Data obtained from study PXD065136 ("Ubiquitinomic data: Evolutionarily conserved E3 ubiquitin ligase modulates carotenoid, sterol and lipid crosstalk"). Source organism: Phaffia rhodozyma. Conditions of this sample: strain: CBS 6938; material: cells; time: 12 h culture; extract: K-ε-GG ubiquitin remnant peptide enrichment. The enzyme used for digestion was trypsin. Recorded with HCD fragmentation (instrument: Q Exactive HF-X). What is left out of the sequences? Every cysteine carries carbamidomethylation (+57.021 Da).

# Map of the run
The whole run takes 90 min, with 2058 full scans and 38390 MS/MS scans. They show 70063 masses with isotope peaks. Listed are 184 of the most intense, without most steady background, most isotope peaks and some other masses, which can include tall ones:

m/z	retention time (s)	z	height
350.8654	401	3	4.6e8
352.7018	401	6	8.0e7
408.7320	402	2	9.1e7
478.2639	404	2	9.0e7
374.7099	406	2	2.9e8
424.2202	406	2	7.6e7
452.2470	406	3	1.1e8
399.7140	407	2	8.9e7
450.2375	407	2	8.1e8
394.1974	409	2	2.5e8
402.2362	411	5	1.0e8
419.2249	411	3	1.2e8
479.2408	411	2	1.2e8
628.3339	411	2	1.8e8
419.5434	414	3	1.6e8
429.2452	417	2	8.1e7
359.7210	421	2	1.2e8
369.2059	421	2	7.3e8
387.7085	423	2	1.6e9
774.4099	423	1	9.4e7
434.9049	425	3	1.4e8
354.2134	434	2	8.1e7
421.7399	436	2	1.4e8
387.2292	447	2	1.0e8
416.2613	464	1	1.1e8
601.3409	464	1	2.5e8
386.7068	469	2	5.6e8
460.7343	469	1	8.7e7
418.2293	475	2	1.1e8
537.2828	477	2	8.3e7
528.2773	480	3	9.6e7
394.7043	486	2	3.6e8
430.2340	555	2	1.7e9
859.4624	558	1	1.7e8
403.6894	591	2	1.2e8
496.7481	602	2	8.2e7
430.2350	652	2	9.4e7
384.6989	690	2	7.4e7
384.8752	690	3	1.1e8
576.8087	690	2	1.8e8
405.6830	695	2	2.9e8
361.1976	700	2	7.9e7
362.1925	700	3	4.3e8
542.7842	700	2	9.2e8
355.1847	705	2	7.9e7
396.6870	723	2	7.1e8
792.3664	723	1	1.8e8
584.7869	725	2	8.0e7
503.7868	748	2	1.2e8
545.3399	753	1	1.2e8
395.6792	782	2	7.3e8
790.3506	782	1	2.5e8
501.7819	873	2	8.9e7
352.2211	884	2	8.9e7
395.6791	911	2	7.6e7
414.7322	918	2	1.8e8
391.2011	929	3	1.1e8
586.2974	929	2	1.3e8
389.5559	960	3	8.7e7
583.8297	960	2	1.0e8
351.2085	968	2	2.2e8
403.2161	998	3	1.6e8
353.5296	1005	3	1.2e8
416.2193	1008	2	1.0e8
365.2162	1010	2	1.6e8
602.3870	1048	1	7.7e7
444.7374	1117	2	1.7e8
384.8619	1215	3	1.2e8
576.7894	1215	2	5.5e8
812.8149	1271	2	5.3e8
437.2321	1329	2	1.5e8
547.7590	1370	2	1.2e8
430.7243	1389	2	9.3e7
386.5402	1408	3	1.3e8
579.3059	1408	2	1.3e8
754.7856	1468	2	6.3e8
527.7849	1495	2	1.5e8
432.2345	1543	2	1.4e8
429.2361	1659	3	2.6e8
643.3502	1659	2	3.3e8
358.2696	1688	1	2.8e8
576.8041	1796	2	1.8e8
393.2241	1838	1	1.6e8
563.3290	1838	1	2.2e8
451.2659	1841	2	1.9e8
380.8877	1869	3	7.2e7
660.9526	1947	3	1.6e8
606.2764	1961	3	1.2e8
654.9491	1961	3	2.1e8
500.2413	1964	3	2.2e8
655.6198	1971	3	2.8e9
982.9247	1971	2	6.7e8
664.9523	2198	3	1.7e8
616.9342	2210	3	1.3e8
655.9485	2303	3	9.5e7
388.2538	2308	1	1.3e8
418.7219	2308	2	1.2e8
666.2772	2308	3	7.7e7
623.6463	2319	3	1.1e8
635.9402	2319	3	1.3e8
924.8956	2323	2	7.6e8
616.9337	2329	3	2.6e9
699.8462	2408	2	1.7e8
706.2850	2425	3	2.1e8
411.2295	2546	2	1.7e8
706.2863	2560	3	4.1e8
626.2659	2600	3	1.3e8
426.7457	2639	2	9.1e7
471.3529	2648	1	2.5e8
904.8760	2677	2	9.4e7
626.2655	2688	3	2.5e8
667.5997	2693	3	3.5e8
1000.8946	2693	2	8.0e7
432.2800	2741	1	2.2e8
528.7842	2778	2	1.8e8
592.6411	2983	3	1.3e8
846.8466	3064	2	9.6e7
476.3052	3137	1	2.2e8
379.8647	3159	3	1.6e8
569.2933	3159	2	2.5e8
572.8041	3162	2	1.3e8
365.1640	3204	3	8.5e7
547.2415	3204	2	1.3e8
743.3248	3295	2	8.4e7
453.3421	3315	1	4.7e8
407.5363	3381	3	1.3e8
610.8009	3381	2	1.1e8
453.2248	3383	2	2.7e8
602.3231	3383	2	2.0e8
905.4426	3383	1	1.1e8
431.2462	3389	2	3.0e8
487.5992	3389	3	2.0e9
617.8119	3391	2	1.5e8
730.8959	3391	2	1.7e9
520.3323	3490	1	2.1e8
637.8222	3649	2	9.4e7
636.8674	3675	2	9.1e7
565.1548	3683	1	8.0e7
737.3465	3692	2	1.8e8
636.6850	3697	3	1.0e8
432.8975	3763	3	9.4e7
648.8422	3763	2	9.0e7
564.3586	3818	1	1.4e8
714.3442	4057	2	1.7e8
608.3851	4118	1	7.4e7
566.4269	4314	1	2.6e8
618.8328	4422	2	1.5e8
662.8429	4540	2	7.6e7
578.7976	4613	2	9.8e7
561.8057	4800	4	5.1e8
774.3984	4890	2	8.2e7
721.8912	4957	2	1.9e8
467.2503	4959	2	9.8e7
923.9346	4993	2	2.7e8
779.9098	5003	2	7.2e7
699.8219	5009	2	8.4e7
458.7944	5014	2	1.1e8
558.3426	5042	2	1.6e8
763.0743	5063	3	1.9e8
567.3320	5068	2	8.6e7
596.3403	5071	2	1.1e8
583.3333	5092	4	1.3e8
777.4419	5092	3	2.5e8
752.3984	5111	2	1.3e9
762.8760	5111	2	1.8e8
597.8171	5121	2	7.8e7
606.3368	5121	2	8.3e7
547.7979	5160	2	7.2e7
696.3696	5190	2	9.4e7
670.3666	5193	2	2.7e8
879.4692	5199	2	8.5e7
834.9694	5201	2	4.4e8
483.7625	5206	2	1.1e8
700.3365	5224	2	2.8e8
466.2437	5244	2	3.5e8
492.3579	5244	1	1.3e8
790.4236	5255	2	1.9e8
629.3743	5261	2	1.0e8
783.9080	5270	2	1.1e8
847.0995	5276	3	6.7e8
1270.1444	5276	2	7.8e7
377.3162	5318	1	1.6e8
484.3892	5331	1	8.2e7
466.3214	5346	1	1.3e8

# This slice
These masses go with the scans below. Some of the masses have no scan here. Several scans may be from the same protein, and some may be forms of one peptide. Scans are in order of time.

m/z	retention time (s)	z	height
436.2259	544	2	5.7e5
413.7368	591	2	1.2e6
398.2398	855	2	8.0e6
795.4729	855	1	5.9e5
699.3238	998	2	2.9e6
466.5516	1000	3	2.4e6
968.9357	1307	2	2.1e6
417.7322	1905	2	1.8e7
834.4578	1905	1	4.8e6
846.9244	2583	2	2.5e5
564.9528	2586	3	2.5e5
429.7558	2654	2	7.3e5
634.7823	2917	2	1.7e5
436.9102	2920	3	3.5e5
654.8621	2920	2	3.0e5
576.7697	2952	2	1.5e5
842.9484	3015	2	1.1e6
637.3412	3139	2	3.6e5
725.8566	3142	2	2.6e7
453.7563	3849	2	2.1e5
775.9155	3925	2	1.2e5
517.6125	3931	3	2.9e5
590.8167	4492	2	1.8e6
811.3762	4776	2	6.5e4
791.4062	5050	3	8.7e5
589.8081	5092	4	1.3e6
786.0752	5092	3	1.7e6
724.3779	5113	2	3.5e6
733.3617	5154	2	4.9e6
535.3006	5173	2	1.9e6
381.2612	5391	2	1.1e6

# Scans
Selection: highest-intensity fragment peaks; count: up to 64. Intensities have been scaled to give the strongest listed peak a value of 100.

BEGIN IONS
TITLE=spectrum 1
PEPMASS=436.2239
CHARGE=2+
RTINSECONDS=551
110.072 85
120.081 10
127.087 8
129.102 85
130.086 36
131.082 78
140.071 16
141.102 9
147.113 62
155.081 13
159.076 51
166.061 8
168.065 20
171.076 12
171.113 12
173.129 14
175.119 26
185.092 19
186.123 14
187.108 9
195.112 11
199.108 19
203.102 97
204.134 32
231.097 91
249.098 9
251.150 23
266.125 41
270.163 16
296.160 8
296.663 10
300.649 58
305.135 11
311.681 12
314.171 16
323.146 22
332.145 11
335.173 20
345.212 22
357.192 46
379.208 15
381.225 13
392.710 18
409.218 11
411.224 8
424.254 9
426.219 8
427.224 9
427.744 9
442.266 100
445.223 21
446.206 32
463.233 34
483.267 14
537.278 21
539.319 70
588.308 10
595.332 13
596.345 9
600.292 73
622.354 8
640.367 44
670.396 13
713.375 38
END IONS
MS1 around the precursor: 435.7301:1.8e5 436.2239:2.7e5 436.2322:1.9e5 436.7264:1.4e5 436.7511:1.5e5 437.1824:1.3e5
Top hit: SALHQMGK
Certainty: 0.90
From: Transcription factor domain, fungi (A0A0F7SV66, Phaffia rhodozyma)
Peaks accounted for: 110.072 H immonium | 129.102 y(1)-H2O | 131.082 a(2) | 600.292 y(5) | 147.113 y(1) | 300.649 y(5)(2+) | 159.076 b(2) | 357.192 y(6)(2+) | 266.125 int HQ | 713.375 y(6) | 130.086 y(1)-NH3 | 463.233 y(4) | 204.134 y(2) | 446.206 y(4)-NH3 | 251.150 int LH | 537.278 b(5) | 445.223 y(4)-H2O | 335.173 y(3) | 392.710 y(7)(2+) | 379.208 int LHQ | 186.123 y(2)-H2O | 381.225 a(4) | 409.218 b(4) | 427.224 p-H2O(2+) | 187.108 y(2)-NH3
Likely co-fragmented peptide: TETPPPTK, 2+, precursor 435.73. Ions: 231.097 b(2) | 332.145 b(3) | 345.212 y(3) | 442.266 y(4) | 539.319 y(5) | 640.367 y(6)

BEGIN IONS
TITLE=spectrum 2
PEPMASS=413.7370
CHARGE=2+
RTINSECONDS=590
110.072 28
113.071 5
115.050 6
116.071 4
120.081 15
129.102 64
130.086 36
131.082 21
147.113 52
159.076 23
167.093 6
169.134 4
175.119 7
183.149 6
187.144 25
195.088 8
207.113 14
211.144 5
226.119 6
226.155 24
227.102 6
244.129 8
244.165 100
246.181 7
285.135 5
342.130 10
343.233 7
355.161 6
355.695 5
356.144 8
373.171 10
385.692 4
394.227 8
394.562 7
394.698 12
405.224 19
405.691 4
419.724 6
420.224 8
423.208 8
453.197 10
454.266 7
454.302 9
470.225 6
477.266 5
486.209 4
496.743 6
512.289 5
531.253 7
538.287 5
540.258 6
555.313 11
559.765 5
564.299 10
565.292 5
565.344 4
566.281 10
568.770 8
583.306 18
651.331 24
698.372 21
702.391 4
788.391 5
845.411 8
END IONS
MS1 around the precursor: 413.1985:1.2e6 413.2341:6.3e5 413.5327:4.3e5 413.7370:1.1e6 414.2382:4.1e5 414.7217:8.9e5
Top hit: KDEPIPK
Certainty: 0.99
From: Transaldolase (A0A0F7SQE1, Phaffia rhodozyma)
Peaks accounted for: 244.165 y(2) | 129.102 y(1)-H2O | 147.113 y(1) | 130.086 y(1)-NH3 | 226.155 y(2)-H2O | 698.372 y(6) | 405.224 p-NH3(2+) | 583.306 b(5) | 555.313 a(5) | 373.171 b(3) | 566.281 b(5)-NH3 | 453.197 b(4)-NH3 | 342.130 int DEP | 454.302 y(4) | 244.129 b(2) | 356.144 b(3)-NH3 | 355.161 b(3)-H2O | 226.119 b(2)-H2O | 227.102 b(2)-NH3 | 470.225 b(4) | 183.149 int PI-CO | 211.144 int PI
Likely co-fragmented peptide: TGSFGHSSGSSVK, 3+, precursor 413.20. Ions: 159.076 b(2) | 246.181 y(2) | 477.266 y(5) | 564.299 y(6) | 651.331 y(7) | 788.391 y(8) | 845.411 y(9)

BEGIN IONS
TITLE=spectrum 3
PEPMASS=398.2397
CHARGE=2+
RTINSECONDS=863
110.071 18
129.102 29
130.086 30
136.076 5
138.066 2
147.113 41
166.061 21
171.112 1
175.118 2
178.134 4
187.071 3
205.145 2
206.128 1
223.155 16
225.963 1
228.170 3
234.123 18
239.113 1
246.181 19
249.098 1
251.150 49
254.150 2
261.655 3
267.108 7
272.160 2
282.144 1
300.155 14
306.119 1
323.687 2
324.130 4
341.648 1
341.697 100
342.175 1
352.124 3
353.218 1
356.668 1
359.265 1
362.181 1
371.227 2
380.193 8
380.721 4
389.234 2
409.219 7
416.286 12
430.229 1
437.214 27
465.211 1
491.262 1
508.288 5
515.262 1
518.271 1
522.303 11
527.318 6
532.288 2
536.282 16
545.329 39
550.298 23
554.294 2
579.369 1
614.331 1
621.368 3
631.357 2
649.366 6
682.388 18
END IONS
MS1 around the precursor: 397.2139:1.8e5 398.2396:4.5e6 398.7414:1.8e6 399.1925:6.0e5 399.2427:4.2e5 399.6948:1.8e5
Top hit: LHEGIVK
Certainty: 0.99
From: Transaldolase (A0A0F7SQE1, Phaffia rhodozyma)
Peaks accounted for: 341.697 y(6)(2+) | 251.150 b(2) | 147.113 y(1) | 545.329 y(5) | 130.086 y(1)-NH3 | 129.102 y(1)-H2O | 437.214 b(4) | 550.298 b(5) | 246.181 y(2) | 110.071 H immonium | 682.388 y(6) | 223.155 a(2) | 300.155 int EGI | 416.286 y(4) | 522.303 a(5) | 380.193 b(3) | 267.108 int HE | 409.219 a(4) | 527.318 y(5)-H2O | 649.366 b(6) | 324.130 int HEG | 228.170 y(2)-H2O | 187.071 int EG | 621.368 a(6) | 532.288 b(5)-H2O | 389.234 p-H2O(2+) | 631.357 b(6)-H2O | 362.181 b(3)-H2O | 239.113 int HE-CO | 282.144 int EGI-H2O | 249.098 int HE-H2O | 171.112 int GI | 359.265 y(3) | 306.119 int HEG-H2O

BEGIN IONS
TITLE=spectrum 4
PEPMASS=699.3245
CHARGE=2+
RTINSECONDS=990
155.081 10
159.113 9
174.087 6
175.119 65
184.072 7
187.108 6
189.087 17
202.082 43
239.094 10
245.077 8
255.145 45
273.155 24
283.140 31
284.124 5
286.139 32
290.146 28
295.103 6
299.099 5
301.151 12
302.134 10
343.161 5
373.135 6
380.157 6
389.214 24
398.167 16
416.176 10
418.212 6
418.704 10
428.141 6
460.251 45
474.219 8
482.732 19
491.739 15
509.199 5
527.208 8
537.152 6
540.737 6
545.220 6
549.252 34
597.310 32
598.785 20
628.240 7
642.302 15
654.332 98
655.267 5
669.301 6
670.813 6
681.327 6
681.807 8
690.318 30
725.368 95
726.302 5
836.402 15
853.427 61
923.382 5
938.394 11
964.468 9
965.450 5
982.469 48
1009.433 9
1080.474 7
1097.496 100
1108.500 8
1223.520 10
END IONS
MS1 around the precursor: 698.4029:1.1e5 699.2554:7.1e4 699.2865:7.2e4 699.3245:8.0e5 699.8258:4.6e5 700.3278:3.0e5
Top hit: GGSVDEQAGHAVDR
Certainty: 0.99
From: Transaldolase (A0A0F7SQE1, Phaffia rhodozyma)
Peaks accounted for: 1097.496 y(10) | 654.332 y(6) | 725.368 y(7) | 175.119 y(1) | 853.427 y(8) | 982.469 y(9) | 460.251 y(4) | 202.082 b(3) | 549.252 y(10)(2+) | 286.139 int AVD | 597.310 y(5) | 283.140 b(4)-H2O | 690.318 p-H2O(2+) | 290.146 y(2) | 273.155 a(4) | 389.214 y(3) | 598.785 y(11)(2+) | 482.732 y(9)-H2O(2+) | 398.167 b(5)-H2O | 642.302 y(12)(2+) | 491.739 y(9)(2+) | 836.402 y(8)-NH3 | 301.151 b(4) | 938.394 b(10) | 1223.520 b(13) | 416.176 b(5) | 302.134 int SVD | 418.704 y(8)-NH3(2+) | 159.113 int SV-CO | 964.468 y(9)-H2O | 1009.433 b(11) | 245.077 int DE | 1108.500 b(12) | 527.208 b(6)-H2O | 184.072 b(3)-H2O | 1080.474 y(10)-NH3 | 418.212 y(8)-H2O(2+) | 373.135 int DEQ | 187.108 int SV | 545.220 b(6) | 540.737 y(10)-NH3(2+) | 174.087 a(3) | 670.813 y(13)(2+) | 726.302 b(8)-H2O | 965.450 y(9)-NH3 | 284.124 int SVD-H2O | 655.267 b(7)-H2O

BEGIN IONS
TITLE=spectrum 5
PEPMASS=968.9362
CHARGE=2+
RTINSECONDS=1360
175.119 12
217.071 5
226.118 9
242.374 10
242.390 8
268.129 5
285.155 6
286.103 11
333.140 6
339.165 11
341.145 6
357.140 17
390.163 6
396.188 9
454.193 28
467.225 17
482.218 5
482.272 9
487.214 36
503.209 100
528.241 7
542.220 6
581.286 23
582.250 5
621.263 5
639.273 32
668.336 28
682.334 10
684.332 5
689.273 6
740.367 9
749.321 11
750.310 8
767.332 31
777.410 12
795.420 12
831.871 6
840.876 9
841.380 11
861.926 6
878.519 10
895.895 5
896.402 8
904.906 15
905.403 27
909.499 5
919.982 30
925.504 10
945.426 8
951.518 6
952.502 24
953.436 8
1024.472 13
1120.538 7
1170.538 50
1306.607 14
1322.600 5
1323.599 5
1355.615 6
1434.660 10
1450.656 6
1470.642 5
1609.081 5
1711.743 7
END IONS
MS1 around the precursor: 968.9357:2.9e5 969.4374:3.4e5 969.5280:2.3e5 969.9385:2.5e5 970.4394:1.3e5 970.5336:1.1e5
Top hit: unassigned

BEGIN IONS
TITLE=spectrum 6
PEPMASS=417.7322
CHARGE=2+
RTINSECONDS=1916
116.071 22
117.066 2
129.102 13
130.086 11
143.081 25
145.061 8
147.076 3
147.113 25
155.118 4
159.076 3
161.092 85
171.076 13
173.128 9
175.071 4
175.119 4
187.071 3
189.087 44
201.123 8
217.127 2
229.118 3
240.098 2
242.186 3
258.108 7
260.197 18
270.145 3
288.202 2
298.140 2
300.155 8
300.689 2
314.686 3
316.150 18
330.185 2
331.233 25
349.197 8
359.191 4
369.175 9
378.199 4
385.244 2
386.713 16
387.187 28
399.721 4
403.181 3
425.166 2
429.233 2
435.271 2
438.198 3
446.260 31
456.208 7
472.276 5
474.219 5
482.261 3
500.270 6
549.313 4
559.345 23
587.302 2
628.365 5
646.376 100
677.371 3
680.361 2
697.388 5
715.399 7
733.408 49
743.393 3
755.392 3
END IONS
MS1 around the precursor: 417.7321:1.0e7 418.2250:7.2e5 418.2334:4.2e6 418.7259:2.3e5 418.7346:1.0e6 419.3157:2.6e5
Top hit: TSSLDALK
Certainty: 0.99
From: Transaldolase (A0A0F7SQE1, Phaffia rhodozyma)
Peaks accounted for: 646.376 y(6) | 161.092 a(2) | 733.408 y(7) | 189.087 b(2) | 446.260 y(4) | 387.187 int SLDA | 331.233 y(3) | 147.113 y(1) | 559.345 y(5) | 260.197 y(2) | 316.150 int SLD | 129.102 y(1)-H2O | 171.076 b(2)-H2O | 130.086 y(1)-NH3 | 173.128 int SL-CO | 300.155 int LDA | 201.123 int SL | 258.108 b(3)-H2O | 715.399 y(7)-H2O | 628.365 y(6)-H2O | 175.071 int SS | 403.181 int SSLD | 187.071 int DA | 147.076 int SS-CO | 159.076 int DA-CO | 242.186 y(2)-H2O | 314.686 y(6)-H2O(2+) | 229.118 int LD | 298.140 int SLD-H2O | 429.233 y(4)-NH3

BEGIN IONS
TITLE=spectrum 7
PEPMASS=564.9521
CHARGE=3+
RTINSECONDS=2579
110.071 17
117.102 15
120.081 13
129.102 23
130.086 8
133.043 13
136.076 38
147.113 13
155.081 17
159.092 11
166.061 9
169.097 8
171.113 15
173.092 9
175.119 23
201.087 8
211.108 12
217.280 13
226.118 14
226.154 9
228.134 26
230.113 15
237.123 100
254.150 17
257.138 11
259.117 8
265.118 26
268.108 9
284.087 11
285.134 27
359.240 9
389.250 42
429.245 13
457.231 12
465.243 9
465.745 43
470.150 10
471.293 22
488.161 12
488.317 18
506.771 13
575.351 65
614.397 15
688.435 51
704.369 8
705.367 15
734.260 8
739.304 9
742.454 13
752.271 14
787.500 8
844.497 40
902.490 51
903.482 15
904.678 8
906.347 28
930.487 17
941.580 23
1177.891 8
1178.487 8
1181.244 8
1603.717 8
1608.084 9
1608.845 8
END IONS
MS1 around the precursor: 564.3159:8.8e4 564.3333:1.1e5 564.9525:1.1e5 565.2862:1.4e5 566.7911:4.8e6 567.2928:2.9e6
Top hit: TYEGDADPGVISVK[GG]K
Certainty: 0.99
From: Transaldolase (A0A0F7SQE1, Phaffia rhodozyma)
Peaks accounted for: 237.123 a(2) | 575.351 y(4) | 688.435 y(5) | 389.250 y(2) | 136.076 Y immonium | 906.347 b(9) | 265.118 b(2) | 941.580 y(8) | 129.102 y(1)-H2O | 471.293 y(8)(2+) | 488.317 y(3) | 254.150 int PGV | 752.271 b(7) | 147.113 y(1) | 429.245 int SVK[GG] | 787.500 y(6) | 130.086 y(1)-NH3 | 734.260 b(7)-H2O

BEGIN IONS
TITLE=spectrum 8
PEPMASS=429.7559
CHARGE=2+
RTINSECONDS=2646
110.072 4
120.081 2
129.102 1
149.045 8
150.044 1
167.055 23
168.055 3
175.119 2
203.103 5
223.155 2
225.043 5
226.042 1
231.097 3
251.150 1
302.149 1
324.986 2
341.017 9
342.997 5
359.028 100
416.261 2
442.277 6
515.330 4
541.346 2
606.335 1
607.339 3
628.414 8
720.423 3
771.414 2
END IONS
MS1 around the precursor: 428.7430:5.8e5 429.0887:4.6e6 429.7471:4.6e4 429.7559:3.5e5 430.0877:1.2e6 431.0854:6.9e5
Top hit: TELVQLR
Certainty: 0.90
From: Spindle assembly checkpoint component MAD1 (A0A0F7SZ32, Phaffia rhodozyma)
Peaks accounted for: 628.414 y(5) | 203.103 a(2) | 515.330 y(4) | 231.097 b(2) | 175.119 y(1) | 416.261 y(3)

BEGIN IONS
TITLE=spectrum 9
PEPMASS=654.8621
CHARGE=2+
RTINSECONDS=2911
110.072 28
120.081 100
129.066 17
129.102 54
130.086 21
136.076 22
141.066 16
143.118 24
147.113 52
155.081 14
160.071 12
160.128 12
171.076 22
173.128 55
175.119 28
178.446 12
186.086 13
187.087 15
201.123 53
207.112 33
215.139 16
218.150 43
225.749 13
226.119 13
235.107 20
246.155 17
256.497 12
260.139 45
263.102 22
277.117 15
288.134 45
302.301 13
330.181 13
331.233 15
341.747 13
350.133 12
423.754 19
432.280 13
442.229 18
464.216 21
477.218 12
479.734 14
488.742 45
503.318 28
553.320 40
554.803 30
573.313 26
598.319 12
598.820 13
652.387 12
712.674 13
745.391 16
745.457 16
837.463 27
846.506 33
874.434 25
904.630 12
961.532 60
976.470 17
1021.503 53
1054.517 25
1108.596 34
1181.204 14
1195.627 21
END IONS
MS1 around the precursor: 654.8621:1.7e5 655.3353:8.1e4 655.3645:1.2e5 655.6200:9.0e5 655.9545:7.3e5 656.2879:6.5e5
Top hit: LSFDTK[GG]ATIAK
Certainty: 0.99
From: Transaldolase (A0A0F7SQE1, Phaffia rhodozyma)
Peaks accounted for: 120.081 F immonium | 961.532 y(8) | 173.128 a(2) | 129.102 y(1)-H2O | 201.123 b(2) | 147.113 y(1) | 218.150 y(2) | 1108.596 y(9) | 846.506 y(7) | 554.803 y(9)(2+) | 503.318 y(5) | 1195.627 y(10) | 130.086 y(1)-NH3 | 423.754 y(7)(2+) | 745.457 y(6) | 331.233 y(3) | 330.181 b(3)-H2O | 598.820 y(10)(2+) iso1 | 432.280 y(4) | 350.133 int SFD | 598.319 y(10)(2+)
Likely co-fragmented peptide: GGAGSGGGSCYGCGQVGHLAR, 3+, precursor 655.62. Ions: 175.119 y(1) | 186.086 b(3) | 246.155 y(2) | 553.320 y(5) | 652.387 y(6) | 837.463 y(8) | 1054.517 y(10)

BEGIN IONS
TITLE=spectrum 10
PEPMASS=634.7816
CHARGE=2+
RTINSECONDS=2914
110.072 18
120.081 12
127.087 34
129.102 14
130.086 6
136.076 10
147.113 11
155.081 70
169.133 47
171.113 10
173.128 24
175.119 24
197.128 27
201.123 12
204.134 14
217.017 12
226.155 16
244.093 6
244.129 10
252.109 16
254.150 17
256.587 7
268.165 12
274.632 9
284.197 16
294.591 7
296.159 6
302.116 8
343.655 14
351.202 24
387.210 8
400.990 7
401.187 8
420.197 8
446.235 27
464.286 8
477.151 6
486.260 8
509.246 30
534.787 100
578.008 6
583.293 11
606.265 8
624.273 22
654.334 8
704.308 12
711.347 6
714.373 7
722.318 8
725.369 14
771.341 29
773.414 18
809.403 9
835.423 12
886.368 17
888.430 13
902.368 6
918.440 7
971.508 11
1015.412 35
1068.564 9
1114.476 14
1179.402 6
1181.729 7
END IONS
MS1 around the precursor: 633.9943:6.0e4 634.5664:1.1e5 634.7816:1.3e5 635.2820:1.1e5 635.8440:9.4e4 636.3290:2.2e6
Top hit: unassigned

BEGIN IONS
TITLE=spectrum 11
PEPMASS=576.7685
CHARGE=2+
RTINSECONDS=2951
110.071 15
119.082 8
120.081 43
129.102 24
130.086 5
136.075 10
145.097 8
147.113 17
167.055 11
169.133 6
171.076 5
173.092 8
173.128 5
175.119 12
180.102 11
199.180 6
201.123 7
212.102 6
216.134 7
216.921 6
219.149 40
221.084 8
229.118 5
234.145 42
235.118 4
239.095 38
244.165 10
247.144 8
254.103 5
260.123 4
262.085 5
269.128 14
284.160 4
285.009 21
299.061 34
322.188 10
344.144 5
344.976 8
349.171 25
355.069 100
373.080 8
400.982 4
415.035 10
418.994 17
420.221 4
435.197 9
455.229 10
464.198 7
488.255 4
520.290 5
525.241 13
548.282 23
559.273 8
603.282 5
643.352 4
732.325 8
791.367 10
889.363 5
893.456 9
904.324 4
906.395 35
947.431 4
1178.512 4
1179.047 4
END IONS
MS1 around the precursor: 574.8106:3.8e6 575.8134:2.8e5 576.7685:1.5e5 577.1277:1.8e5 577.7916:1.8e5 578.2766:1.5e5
Top hit: FVDNEPEFR
Certainty: 0.99
From: Transaldolase (A0A0F7SQE1, Phaffia rhodozyma)
Peaks accounted for: 120.081 F immonium | 219.149 a(2) | 906.395 y(7) | 548.282 y(4) | 175.119 y(1) | 322.188 y(2) | 791.367 y(6) | 247.144 b(2) | 889.363 y(7)-NH3

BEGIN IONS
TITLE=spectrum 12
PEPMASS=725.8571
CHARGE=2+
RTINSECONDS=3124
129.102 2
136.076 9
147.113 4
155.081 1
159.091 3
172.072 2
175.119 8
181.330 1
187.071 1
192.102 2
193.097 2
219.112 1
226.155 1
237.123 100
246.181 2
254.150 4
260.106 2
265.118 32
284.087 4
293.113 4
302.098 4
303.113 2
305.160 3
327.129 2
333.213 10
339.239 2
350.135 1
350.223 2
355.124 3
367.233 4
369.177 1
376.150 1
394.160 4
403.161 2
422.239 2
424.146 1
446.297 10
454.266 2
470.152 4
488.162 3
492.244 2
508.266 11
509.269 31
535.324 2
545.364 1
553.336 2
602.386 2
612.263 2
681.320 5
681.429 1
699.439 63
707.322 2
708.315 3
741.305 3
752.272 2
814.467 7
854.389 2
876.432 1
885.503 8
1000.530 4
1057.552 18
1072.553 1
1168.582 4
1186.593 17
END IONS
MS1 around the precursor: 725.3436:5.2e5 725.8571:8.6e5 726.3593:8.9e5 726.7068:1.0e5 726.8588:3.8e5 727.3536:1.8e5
Relative to scan 7, this peptide measures about 242.13 Da lighter. Recurring here: that scan's b(2), b(7) and y(1). Shifted by that mass: scan 7's y(3) to 246.181 (y(2) here), y(4) to 333.213 (y(3) here), y(5) to 446.297 (y(4) here), y(6) to 545.364 (y(5) here), y(8) to 699.439 (y(7) here).
Top hit: TYEGDADPGVISVK
Certainty: 0.99
From: Transaldolase (A0A0F7SQE1, Phaffia rhodozyma)
Peaks accounted for: 237.123 a(2) | 699.439 y(7) | 265.118 b(2) | 1057.552 y(11) | 1186.593 y(12) | 446.297 y(4) | 333.213 y(3) | 136.076 Y immonium | 885.503 y(9) | 814.467 y(8) | 147.113 y(1) | 394.160 b(3) | 254.150 int PGV | 284.087 int EGD-H2O | 1000.530 y(10) | 293.113 int YE | 1168.582 y(12)-H2O | 367.233 int PGVI | 302.098 int EGD | 350.223 y(7)(2+) | 246.181 y(2) | 454.266 int PGVIS | 129.102 y(1)-H2O | 602.386 y(6) | 553.336 int PGVISV | 752.272 b(7) | 376.150 b(3)-H2O | 545.364 y(5) | 681.429 y(7)-H2O | 350.135 int YEG | 187.071 int EG | 155.081 int PG | 369.177 int DPGV

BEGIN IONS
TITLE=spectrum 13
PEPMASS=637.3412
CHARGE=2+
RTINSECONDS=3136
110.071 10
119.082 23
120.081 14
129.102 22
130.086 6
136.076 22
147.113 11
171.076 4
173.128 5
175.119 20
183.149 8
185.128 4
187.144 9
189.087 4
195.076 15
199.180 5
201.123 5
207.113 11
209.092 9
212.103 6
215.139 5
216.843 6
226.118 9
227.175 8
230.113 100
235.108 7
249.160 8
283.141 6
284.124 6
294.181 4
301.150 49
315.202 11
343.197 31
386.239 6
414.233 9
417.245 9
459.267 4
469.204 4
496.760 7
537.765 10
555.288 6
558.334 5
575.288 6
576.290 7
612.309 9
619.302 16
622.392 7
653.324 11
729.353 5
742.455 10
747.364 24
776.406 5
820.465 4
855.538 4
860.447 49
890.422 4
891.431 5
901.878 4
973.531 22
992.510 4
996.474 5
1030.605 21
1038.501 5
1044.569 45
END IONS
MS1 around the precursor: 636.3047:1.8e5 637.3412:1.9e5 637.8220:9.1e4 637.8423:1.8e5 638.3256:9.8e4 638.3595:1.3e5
Top hit: TQAILQSDLER
Certainty: 0.99
From: Spindle assembly checkpoint component MAD1 (A0A0F7SZ32, Phaffia rhodozyma)
Peaks accounted for: 230.113 b(2) | 301.150 b(3) | 860.447 y(7) | 1044.569 y(9) | 747.364 y(6) | 973.531 y(8) | 175.119 y(1) | 619.302 y(5) | 417.245 y(3) | 414.233 b(4) | 227.175 int IL | 386.239 a(4) | 284.124 b(3)-NH3 | 283.141 b(3)-H2O | 212.103 b(2)-H2O | 199.180 int IL-CO | 729.353 y(6)-H2O | 185.128 int AI

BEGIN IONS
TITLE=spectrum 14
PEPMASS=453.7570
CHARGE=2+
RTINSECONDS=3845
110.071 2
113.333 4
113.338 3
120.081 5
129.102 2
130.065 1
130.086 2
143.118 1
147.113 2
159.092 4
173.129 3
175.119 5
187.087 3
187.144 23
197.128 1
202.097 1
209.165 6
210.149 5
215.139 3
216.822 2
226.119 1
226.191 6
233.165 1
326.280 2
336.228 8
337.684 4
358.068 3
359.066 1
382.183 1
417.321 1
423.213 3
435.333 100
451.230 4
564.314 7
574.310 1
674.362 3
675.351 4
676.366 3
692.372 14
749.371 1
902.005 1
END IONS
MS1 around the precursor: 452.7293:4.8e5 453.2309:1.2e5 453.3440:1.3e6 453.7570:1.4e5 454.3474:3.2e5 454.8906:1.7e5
Top hit: TLQLFER
Certainty: 0.99
From: Pkinase-domain-containing protein (A0A0F7SEF5, Phaffia rhodozyma)
Peaks accounted for: 187.144 a(2) | 692.372 y(5) | 564.314 y(4) | 175.119 y(1) | 120.081 F immonium | 675.351 y(5)-NH3 | 337.684 y(5)-H2O(2+) | 451.230 y(3) | 215.139 b(2) | 674.362 y(5)-H2O | 197.128 b(2)-H2O

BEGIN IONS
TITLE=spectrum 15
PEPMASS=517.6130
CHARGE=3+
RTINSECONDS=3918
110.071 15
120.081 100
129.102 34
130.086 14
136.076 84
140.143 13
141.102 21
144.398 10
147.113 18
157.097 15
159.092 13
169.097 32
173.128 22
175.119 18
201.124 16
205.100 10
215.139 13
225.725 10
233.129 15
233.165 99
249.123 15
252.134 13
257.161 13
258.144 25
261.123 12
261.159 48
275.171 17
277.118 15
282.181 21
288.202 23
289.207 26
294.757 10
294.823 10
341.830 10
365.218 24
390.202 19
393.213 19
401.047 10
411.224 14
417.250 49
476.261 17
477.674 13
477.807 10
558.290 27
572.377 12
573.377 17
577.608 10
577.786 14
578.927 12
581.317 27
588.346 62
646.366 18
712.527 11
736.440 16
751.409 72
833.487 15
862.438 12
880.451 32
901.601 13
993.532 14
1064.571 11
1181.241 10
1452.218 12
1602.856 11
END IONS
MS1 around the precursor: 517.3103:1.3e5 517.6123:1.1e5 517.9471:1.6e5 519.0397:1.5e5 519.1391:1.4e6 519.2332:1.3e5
Top hit: LFEPALEYAK[GG]QK
Certainty: 0.99
From: Transaldolase (A0A0F7SQE1, Phaffia rhodozyma)
Peaks accounted for: 120.081 F immonium | 233.165 a(2) | 136.076 Y immonium | 751.409 y(5) | 588.346 y(4) | 261.159 b(2) | 129.102 y(1)-H2O | 880.451 y(6) | 169.097 int PA | 581.317 y(9)(2+) | 558.290 b(5) | 258.144 y(2)-NH3 | 282.181 int PAL | 141.102 int PA-CO | 390.202 b(3) | 147.113 y(1) | 275.171 y(2) | 277.118 int FE | 249.123 int FE-CO | 411.224 int EPAL | 993.532 y(7) | 130.086 y(1)-NH3 | 257.161 y(2)-H2O | 862.438 y(6)-H2O | 1064.571 y(8)

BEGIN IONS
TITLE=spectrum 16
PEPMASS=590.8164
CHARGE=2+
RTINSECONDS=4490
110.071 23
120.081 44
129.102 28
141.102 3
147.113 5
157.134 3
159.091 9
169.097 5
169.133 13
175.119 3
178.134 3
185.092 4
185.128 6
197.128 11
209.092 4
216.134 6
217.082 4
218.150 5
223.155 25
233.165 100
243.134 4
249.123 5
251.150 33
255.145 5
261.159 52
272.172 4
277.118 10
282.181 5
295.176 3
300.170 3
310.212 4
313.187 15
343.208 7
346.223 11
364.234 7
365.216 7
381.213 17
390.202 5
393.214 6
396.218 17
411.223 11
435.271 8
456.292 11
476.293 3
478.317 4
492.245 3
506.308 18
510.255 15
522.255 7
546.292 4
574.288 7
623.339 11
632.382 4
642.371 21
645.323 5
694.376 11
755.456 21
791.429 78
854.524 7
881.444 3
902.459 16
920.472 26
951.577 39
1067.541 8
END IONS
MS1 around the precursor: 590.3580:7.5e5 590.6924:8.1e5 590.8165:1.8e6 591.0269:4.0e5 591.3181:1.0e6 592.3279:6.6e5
Relative to scan 15, the neutral mass is about 370.20 Da lighter. Shared peaks include that scan's b(2), b(3) and y(1). Shifted by that mass: that scan's y(4) to 218.150 (y(2) here), y(5) to 381.213 (y(3) here), y(6) to 510.255 (y(4) here), y(7) to 623.339 (y(5) here), y(8) to 694.376 (y(6) here).
Top hit: LFEPALEYAK
Certainty: 0.99
From: Transaldolase (A0A0F7SQE1, Phaffia rhodozyma)
Peaks accounted for: 233.165 a(2) | 791.429 y(7) | 261.159 b(2) | 120.081 F immonium | 129.102 y(1)-H2O | 920.472 y(8) | 381.213 y(3) | 396.218 y(7)(2+) | 902.459 y(8)-H2O | 510.255 y(4) | 694.376 y(6) | 623.339 y(5) | 411.223 int EPAL | 277.118 int FE | 1067.541 y(9) | 574.288 int PALEY | 185.128 int AL | 282.181 int PAL | 390.202 b(3) | 249.123 int FE-CO | 645.323 int PALEYA | 169.097 int PA | 147.113 y(1) | 218.150 y(2) | 243.134 int LE | 492.245 y(4)-H2O | 157.134 int AL-CO | 141.102 int PA-CO
Likely co-fragmented peptide: HLIAAPSKPVLWIAPR, 3+, precursor 590.36. Ions: 175.119 y(1) | 251.150 b(2) | 272.172 y(2) | 343.208 y(3) | 364.234 b(3) | 435.271 b(4) | 456.292 y(4) | 506.308 b(5) | 642.371 y(5) | 755.456 y(6) | 854.524 y(7) | 951.577 y(8)

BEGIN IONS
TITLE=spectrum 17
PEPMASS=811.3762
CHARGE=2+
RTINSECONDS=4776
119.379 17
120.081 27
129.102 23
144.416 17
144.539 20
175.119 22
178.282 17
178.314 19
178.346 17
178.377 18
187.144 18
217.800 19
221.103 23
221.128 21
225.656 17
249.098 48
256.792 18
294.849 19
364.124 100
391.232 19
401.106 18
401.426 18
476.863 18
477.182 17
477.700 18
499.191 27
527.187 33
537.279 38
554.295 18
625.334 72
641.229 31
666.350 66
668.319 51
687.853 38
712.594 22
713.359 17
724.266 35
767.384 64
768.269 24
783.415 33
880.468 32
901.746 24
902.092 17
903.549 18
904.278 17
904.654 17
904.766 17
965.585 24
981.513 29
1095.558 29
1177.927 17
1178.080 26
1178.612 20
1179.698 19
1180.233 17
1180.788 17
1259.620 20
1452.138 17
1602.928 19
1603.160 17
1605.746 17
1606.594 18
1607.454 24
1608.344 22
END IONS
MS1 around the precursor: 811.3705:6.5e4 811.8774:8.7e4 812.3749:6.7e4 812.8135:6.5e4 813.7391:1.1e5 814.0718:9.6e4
Top hit: [Gln->pyro-Glu]-QHDYNTIVMGASFR
Certainty: 0.99
From: Transaldolase (A0A0F7SQE1, Phaffia rhodozyma)
Peaks accounted for: 364.124 b(3) | 767.384 y(7) | 668.319 y(6) | 249.098 b(2) | 537.279 y(5) | 724.266 b(6)-H2O | 527.187 b(4) | 880.468 y(8) | 641.229 b(5) | 1095.558 y(10) | 981.513 y(9) | 120.081 F immonium | 499.191 a(4) | 221.103 a(2) | 175.119 y(1)

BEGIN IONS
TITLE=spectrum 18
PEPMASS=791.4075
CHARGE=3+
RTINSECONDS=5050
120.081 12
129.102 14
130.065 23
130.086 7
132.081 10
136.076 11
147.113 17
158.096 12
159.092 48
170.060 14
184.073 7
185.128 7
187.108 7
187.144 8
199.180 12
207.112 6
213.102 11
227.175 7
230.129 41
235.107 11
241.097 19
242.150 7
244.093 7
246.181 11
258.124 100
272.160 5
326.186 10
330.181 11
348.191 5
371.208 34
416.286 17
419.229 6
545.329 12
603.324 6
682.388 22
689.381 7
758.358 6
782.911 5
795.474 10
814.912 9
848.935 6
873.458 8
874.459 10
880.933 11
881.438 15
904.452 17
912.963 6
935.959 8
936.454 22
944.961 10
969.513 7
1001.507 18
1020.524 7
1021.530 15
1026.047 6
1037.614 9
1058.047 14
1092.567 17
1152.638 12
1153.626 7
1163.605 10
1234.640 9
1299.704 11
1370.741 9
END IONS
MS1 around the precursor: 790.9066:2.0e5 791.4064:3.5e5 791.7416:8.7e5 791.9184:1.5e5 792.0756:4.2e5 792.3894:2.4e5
Against scan 3, the neutral mass is about 1576.74 Da heavier. Recurring here: scan 3's y(1), y(2), y(4), y(5) and y(6).
Top hit: WALLQDQM[Oxidation]AFDK[GG]LHEGIVK
Certainty: 0.99
From: Transaldolase (A0A0F7SQE1, Phaffia rhodozyma)
Peaks accounted for: 258.124 b(2) | 159.092 W immonium | 230.129 a(2) | 371.208 b(3) | 936.454 y(15)-NH3(2+) | 682.388 y(6) | 1001.507 y(16)(2+) | 147.113 y(1) | 416.286 y(4) | 881.438 y(14)(2+) iso1 | 129.102 y(1)-H2O | 1058.047 y(17)(2+) | 1152.638 y(9) | 120.081 F immonium | 545.329 y(5) | 199.180 int LL-CO | 880.933 y(14)(2+) | 246.181 y(2) | 1299.704 y(10) | 795.474 y(7) | 944.961 y(15)(2+) | 1370.741 y(11) | 1037.614 y(8) | 814.912 y(13)-NH3(2+) | 935.959 y(15)-H2O(2+) | 130.086 y(1)-NH3 | 969.513 y(16)-CH4SO(2+) | 227.175 int LL | 244.093 int QD | 242.150 int LQ | 185.128 int AL | 848.935 y(14)-CH4SO(2+) | 1026.047 y(17)-CH4SO(2+) | 912.963 y(15)-CH4SO(2+)

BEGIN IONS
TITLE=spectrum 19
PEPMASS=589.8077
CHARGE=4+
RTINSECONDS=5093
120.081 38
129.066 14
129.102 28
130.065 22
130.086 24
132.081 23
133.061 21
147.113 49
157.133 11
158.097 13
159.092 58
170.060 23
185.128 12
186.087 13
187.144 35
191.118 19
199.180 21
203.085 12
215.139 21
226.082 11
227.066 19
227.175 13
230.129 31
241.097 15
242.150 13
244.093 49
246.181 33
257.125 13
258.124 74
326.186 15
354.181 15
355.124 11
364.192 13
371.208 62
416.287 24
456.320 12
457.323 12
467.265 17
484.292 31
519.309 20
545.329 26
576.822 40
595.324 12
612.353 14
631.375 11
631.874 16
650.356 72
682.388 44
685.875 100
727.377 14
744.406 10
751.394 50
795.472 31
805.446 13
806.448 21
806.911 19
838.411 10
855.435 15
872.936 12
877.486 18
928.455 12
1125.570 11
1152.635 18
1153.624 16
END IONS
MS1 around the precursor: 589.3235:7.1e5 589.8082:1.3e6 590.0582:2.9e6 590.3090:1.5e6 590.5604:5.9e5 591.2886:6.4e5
Compared with scan 18, the neutral mass is about 16.00 Da lighter. Shared peaks include scan 18's b(3), y(1), y(2), y(4), y(5), y(6), y(7) and y(9). Moved by the same mass, divided by the ion's charge: scan 18's y(14)(2+) to 872.936.
Top hit: WALLQDQMAFDK[GG]LHEGIVK
Certainty: 0.99
From: Transaldolase (A0A0F7SQE1, Phaffia rhodozyma)
Peaks accounted for: 685.875 y(11)(2+) | 258.124 b(2) | 650.356 y(10)(2+) | 371.208 b(3) | 159.092 W immonium | 751.394 y(12)(2+) | 244.093 int QD | 147.113 y(1) | 682.388 y(6) | 576.822 y(9)(2+) | 120.081 F immonium | 246.181 y(2) | 795.472 y(7) | 230.129 a(2) | 484.292 b(4) | 129.102 y(1)-H2O | 545.329 y(5) | 130.086 y(1)-NH3 | 416.287 y(4) | 199.180 int LL-CO | 519.309 y(8)(2+) | 806.911 y(13)-NH3(2+) | 1152.635 y(9) | 855.435 b(7) | 727.377 b(6) | 612.353 b(5) | 242.150 int LQ | 227.175 int LL | 185.128 int AL | 928.455 y(15)-NH3(2+) | 872.936 y(14)(2+) | 203.085 int MA | 595.324 b(5)-NH3 | 157.133 int AL-CO | 838.411 b(7)-NH3

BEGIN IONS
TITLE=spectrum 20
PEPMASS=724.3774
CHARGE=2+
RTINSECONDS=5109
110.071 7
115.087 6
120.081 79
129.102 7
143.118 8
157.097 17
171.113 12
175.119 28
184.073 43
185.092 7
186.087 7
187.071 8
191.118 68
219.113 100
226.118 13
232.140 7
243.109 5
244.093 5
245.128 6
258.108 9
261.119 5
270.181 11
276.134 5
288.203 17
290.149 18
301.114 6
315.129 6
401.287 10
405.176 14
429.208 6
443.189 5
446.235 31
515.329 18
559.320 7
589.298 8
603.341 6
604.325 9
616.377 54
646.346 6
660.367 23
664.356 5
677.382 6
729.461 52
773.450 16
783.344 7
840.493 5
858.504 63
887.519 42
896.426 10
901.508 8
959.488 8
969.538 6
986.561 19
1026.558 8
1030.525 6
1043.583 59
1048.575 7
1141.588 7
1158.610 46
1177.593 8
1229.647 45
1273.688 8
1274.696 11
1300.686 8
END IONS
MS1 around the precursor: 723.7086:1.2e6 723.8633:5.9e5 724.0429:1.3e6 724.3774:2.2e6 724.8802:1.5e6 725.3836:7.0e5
Top hit: FAADGQELTNLLR
Certainty: 0.99
From: Transaldolase (A0A0F7SQE1, Phaffia rhodozyma)
Peaks accounted for: 219.113 b(2) | 120.081 F immonium | 191.118 a(2) | 858.504 y(7) | 1043.583 y(9) | 616.377 y(5) | 729.461 y(6) | 1158.610 y(10) | 1229.647 y(11) | 175.119 y(1) | 986.561 y(8) | 290.149 b(3) | 515.329 y(4) | 288.203 y(2) | 405.176 b(4) | 401.287 y(3) | 258.108 int QE | 1026.558 y(9)-NH3 | 1300.686 y(12) | 187.071 int AD | 186.087 int GQ | 1141.588 y(10)-NH3 | 969.538 y(8)-NH3 | 315.129 int GQE | 301.114 int DGQ | 244.093 int ADG | 840.493 y(7)-H2O
Likely co-fragmented peptide: SPTCSIHIPQFQLTIPSSR, 3+, precursor 723.71. Ions: 185.092 b(2) | 446.235 y(4) | 559.320 y(5) | 660.367 y(6) | 773.450 y(7) | 783.344 b(7) | 896.426 b(8) | 901.508 y(8) | 1048.575 y(9) | 1273.688 y(11)

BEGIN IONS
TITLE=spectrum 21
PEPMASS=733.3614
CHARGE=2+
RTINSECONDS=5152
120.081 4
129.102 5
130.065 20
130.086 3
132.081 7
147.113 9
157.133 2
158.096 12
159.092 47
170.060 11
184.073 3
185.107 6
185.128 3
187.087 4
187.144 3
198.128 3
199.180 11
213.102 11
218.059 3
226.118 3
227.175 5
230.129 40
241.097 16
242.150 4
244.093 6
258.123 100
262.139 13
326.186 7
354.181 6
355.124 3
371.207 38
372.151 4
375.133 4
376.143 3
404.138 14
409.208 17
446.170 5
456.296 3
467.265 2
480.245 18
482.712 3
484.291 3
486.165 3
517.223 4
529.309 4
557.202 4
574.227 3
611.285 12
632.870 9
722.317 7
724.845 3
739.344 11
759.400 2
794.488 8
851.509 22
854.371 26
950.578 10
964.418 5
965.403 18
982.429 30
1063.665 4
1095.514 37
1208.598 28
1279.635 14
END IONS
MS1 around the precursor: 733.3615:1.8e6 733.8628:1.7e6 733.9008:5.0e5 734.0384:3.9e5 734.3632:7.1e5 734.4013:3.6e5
Compared with scan 19, this peptide measures about 890.49 Da lighter. The peaks in common include that scan's b(2), b(3), b(4) and y(1). Moved by the same mass: scan 19's y(9) to 262.139 (y(2) here).
Top hit: WALLQDQMAFDK
Certainty: 0.99
From: Transaldolase (A0A0F7SQE1, Phaffia rhodozyma)
Peaks accounted for: 258.123 b(2) | 159.092 W immonium | 230.129 a(2) | 371.207 b(3) | 1095.514 y(9) | 982.429 y(8) | 1208.598 y(10) | 854.371 y(7) | 965.403 y(8)-NH3 | 480.245 y(4) | 409.208 y(3) | 1279.635 y(11) | 262.139 y(2) | 611.285 y(5) | 739.344 y(6) | 199.180 int LL-CO | 147.113 y(1) | 722.317 y(6)-NH3 | 244.093 int QD | 964.418 y(8)-H2O | 129.102 y(1)-H2O | 227.175 int LL | 446.170 int DQMA | 242.150 int LQ | 120.081 F immonium | 372.151 int QDQ | 375.133 int DQM | 484.291 b(4) | 130.086 y(1)-NH3 | 482.712 y(8)-H2O(2+) | 724.845 p-NH3(2+) | 185.128 int AL | 456.296 a(4) | 157.133 int AL-CO
Likely co-fragmented peptide: CGWLVGPAPLIQR, 2+, precursor 733.90. Ions: 218.059 b(2) | 404.138 b(3) | 517.223 b(4) | 794.488 y(7) | 851.509 y(8) | 950.578 y(9) | 1063.665 y(10)

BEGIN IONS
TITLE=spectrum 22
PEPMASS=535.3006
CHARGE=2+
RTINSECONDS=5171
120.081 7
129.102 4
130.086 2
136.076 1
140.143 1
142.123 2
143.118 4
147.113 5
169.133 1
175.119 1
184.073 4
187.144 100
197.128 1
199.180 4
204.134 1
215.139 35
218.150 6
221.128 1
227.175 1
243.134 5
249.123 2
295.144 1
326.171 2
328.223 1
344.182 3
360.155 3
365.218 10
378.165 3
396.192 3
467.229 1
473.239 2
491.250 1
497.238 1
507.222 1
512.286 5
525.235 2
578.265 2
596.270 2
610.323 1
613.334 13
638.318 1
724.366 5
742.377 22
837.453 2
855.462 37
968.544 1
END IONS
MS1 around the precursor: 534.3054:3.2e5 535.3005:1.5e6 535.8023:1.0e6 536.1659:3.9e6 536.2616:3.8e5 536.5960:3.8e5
Top hit: TLIETFFAK
Certainty: 0.99
From: Transcription factor domain, fungi (A0A0F7SV66, Phaffia rhodozyma)
Peaks accounted for: 187.144 a(2) | 855.462 y(7) | 215.139 b(2) | 742.377 y(6) | 613.334 y(5) | 365.218 y(3) | 120.081 F immonium | 218.150 y(2) | 512.286 y(4) | 724.366 y(6)-H2O | 243.134 int IE | 147.113 y(1) | 199.180 int LI-CO | 129.102 y(1)-H2O | 344.182 int IET | 396.192 int TFF | 360.155 int ETF-H2O | 378.165 int ETF | 249.123 int TF | 525.235 int ETFF | 326.171 int IET-H2O | 130.086 y(1)-NH3 | 837.453 y(7)-H2O | 968.544 y(8) | 295.144 int FF | 491.250 int IETF | 467.229 int TFFA | 221.128 int TF-CO | 227.175 int LI | 197.128 b(2)-H2O | 328.223 b(3)

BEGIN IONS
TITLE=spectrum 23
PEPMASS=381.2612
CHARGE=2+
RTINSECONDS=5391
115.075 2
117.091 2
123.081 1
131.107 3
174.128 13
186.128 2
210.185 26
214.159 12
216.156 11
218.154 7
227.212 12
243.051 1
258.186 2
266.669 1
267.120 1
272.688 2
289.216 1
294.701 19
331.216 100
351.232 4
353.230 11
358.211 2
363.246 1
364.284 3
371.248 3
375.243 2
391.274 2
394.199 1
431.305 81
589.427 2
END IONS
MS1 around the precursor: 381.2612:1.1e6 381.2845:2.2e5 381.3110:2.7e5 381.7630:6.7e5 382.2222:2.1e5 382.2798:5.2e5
Top hit: none found

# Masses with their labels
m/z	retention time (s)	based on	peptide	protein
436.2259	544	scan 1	SALHQMGK	Transcription factor domain, fungi (A0A0F7SV66)
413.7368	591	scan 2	KDEPIPK	Transaldolase (A0A0F7SQE1)
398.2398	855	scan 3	LHEGIVK	Transaldolase (A0A0F7SQE1)
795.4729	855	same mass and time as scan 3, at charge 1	LHEGIVK	Transaldolase (A0A0F7SQE1)
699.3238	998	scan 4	GGSVDEQAGHAVDR	Transaldolase (A0A0F7SQE1)
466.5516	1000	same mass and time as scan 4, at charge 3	GGSVDEQAGHAVDR	Transaldolase (A0A0F7SQE1)
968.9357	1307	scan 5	unlabelled	-
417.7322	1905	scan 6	TSSLDALK	Transaldolase (A0A0F7SQE1)
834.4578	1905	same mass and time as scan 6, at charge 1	TSSLDALK	Transaldolase (A0A0F7SQE1)
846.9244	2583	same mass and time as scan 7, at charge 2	TYEGDADPGVISVK[GG]K	Transaldolase (A0A0F7SQE1)
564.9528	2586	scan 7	TYEGDADPGVISVK[GG]K	Transaldolase (A0A0F7SQE1)
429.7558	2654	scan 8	TELVQLR	Spindle assembly checkpoint component MAD1 (A0A0F7SZ32)
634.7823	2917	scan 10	unlabelled	-
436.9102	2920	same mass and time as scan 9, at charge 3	LSFDTK[GG]ATIAK	Transaldolase (A0A0F7SQE1)
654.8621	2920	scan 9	LSFDTK[GG]ATIAK	Transaldolase (A0A0F7SQE1)
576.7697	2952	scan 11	FVDNEPEFR	Transaldolase (A0A0F7SQE1)
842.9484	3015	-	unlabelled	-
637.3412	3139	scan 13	TQAILQSDLER	Spindle assembly checkpoint component MAD1 (A0A0F7SZ32)
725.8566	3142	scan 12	TYEGDADPGVISVK	Transaldolase (A0A0F7SQE1)
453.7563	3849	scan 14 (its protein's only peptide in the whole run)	TLQLFER	Pkinase-domain-containing protein (A0A0F7SEF5) (rests on one peptide)
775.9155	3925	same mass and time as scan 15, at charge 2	LFEPALEYAK[GG]QK	Transaldolase (A0A0F7SQE1)
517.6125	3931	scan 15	LFEPALEYAK[GG]QK	Transaldolase (A0A0F7SQE1)
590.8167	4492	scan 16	LFEPALEYAK	Transaldolase (A0A0F7SQE1)
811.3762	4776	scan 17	[Gln->pyro-Glu]-QHDYNTIVMGASFR	Transaldolase (A0A0F7SQE1)
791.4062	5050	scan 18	WALLQDQM[Oxidation]AFDK[GG]LHEGIVK	Transaldolase (A0A0F7SQE1)
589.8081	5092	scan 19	WALLQDQMAFDK[GG]LHEGIVK	Transaldolase (A0A0F7SQE1)
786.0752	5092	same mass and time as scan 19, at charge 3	WALLQDQMAFDK[GG]LHEGIVK	Transaldolase (A0A0F7SQE1)
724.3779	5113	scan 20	FAADGQELTNLLR	Transaldolase (A0A0F7SQE1)
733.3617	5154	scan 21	WALLQDQMAFDK	Transaldolase (A0A0F7SQE1)
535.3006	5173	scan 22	TLIETFFAK	Transcription factor domain, fungi (A0A0F7SV66)
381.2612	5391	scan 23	unlabelled	-

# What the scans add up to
- Scans 1 and 22: 2 peptides of Transcription factor domain, fungi (A0A0F7SV66, Phaffia rhodozyma). These scans cover residues 389-397 and 806-813 of its 930 residues.
- Scans 2, 3, 4, 6, 7, 9, 11, 12, 15, 16, 17, 18, 19, 20 and 21: 14 peptides of Transaldolase (A0A0F7SQE1, Phaffia rhodozyma). These scans cover residues 2-9, 52-77, 102-112, 195-209, 216-229, 271-277 and 280-320 of its 324 residues.
- Scans 8 and 13: 2 peptides of Spindle assembly checkpoint component MAD1 (A0A0F7SZ32, Phaffia rhodozyma). These scans cover residues 46-56 and 238-244 of its 686 residues.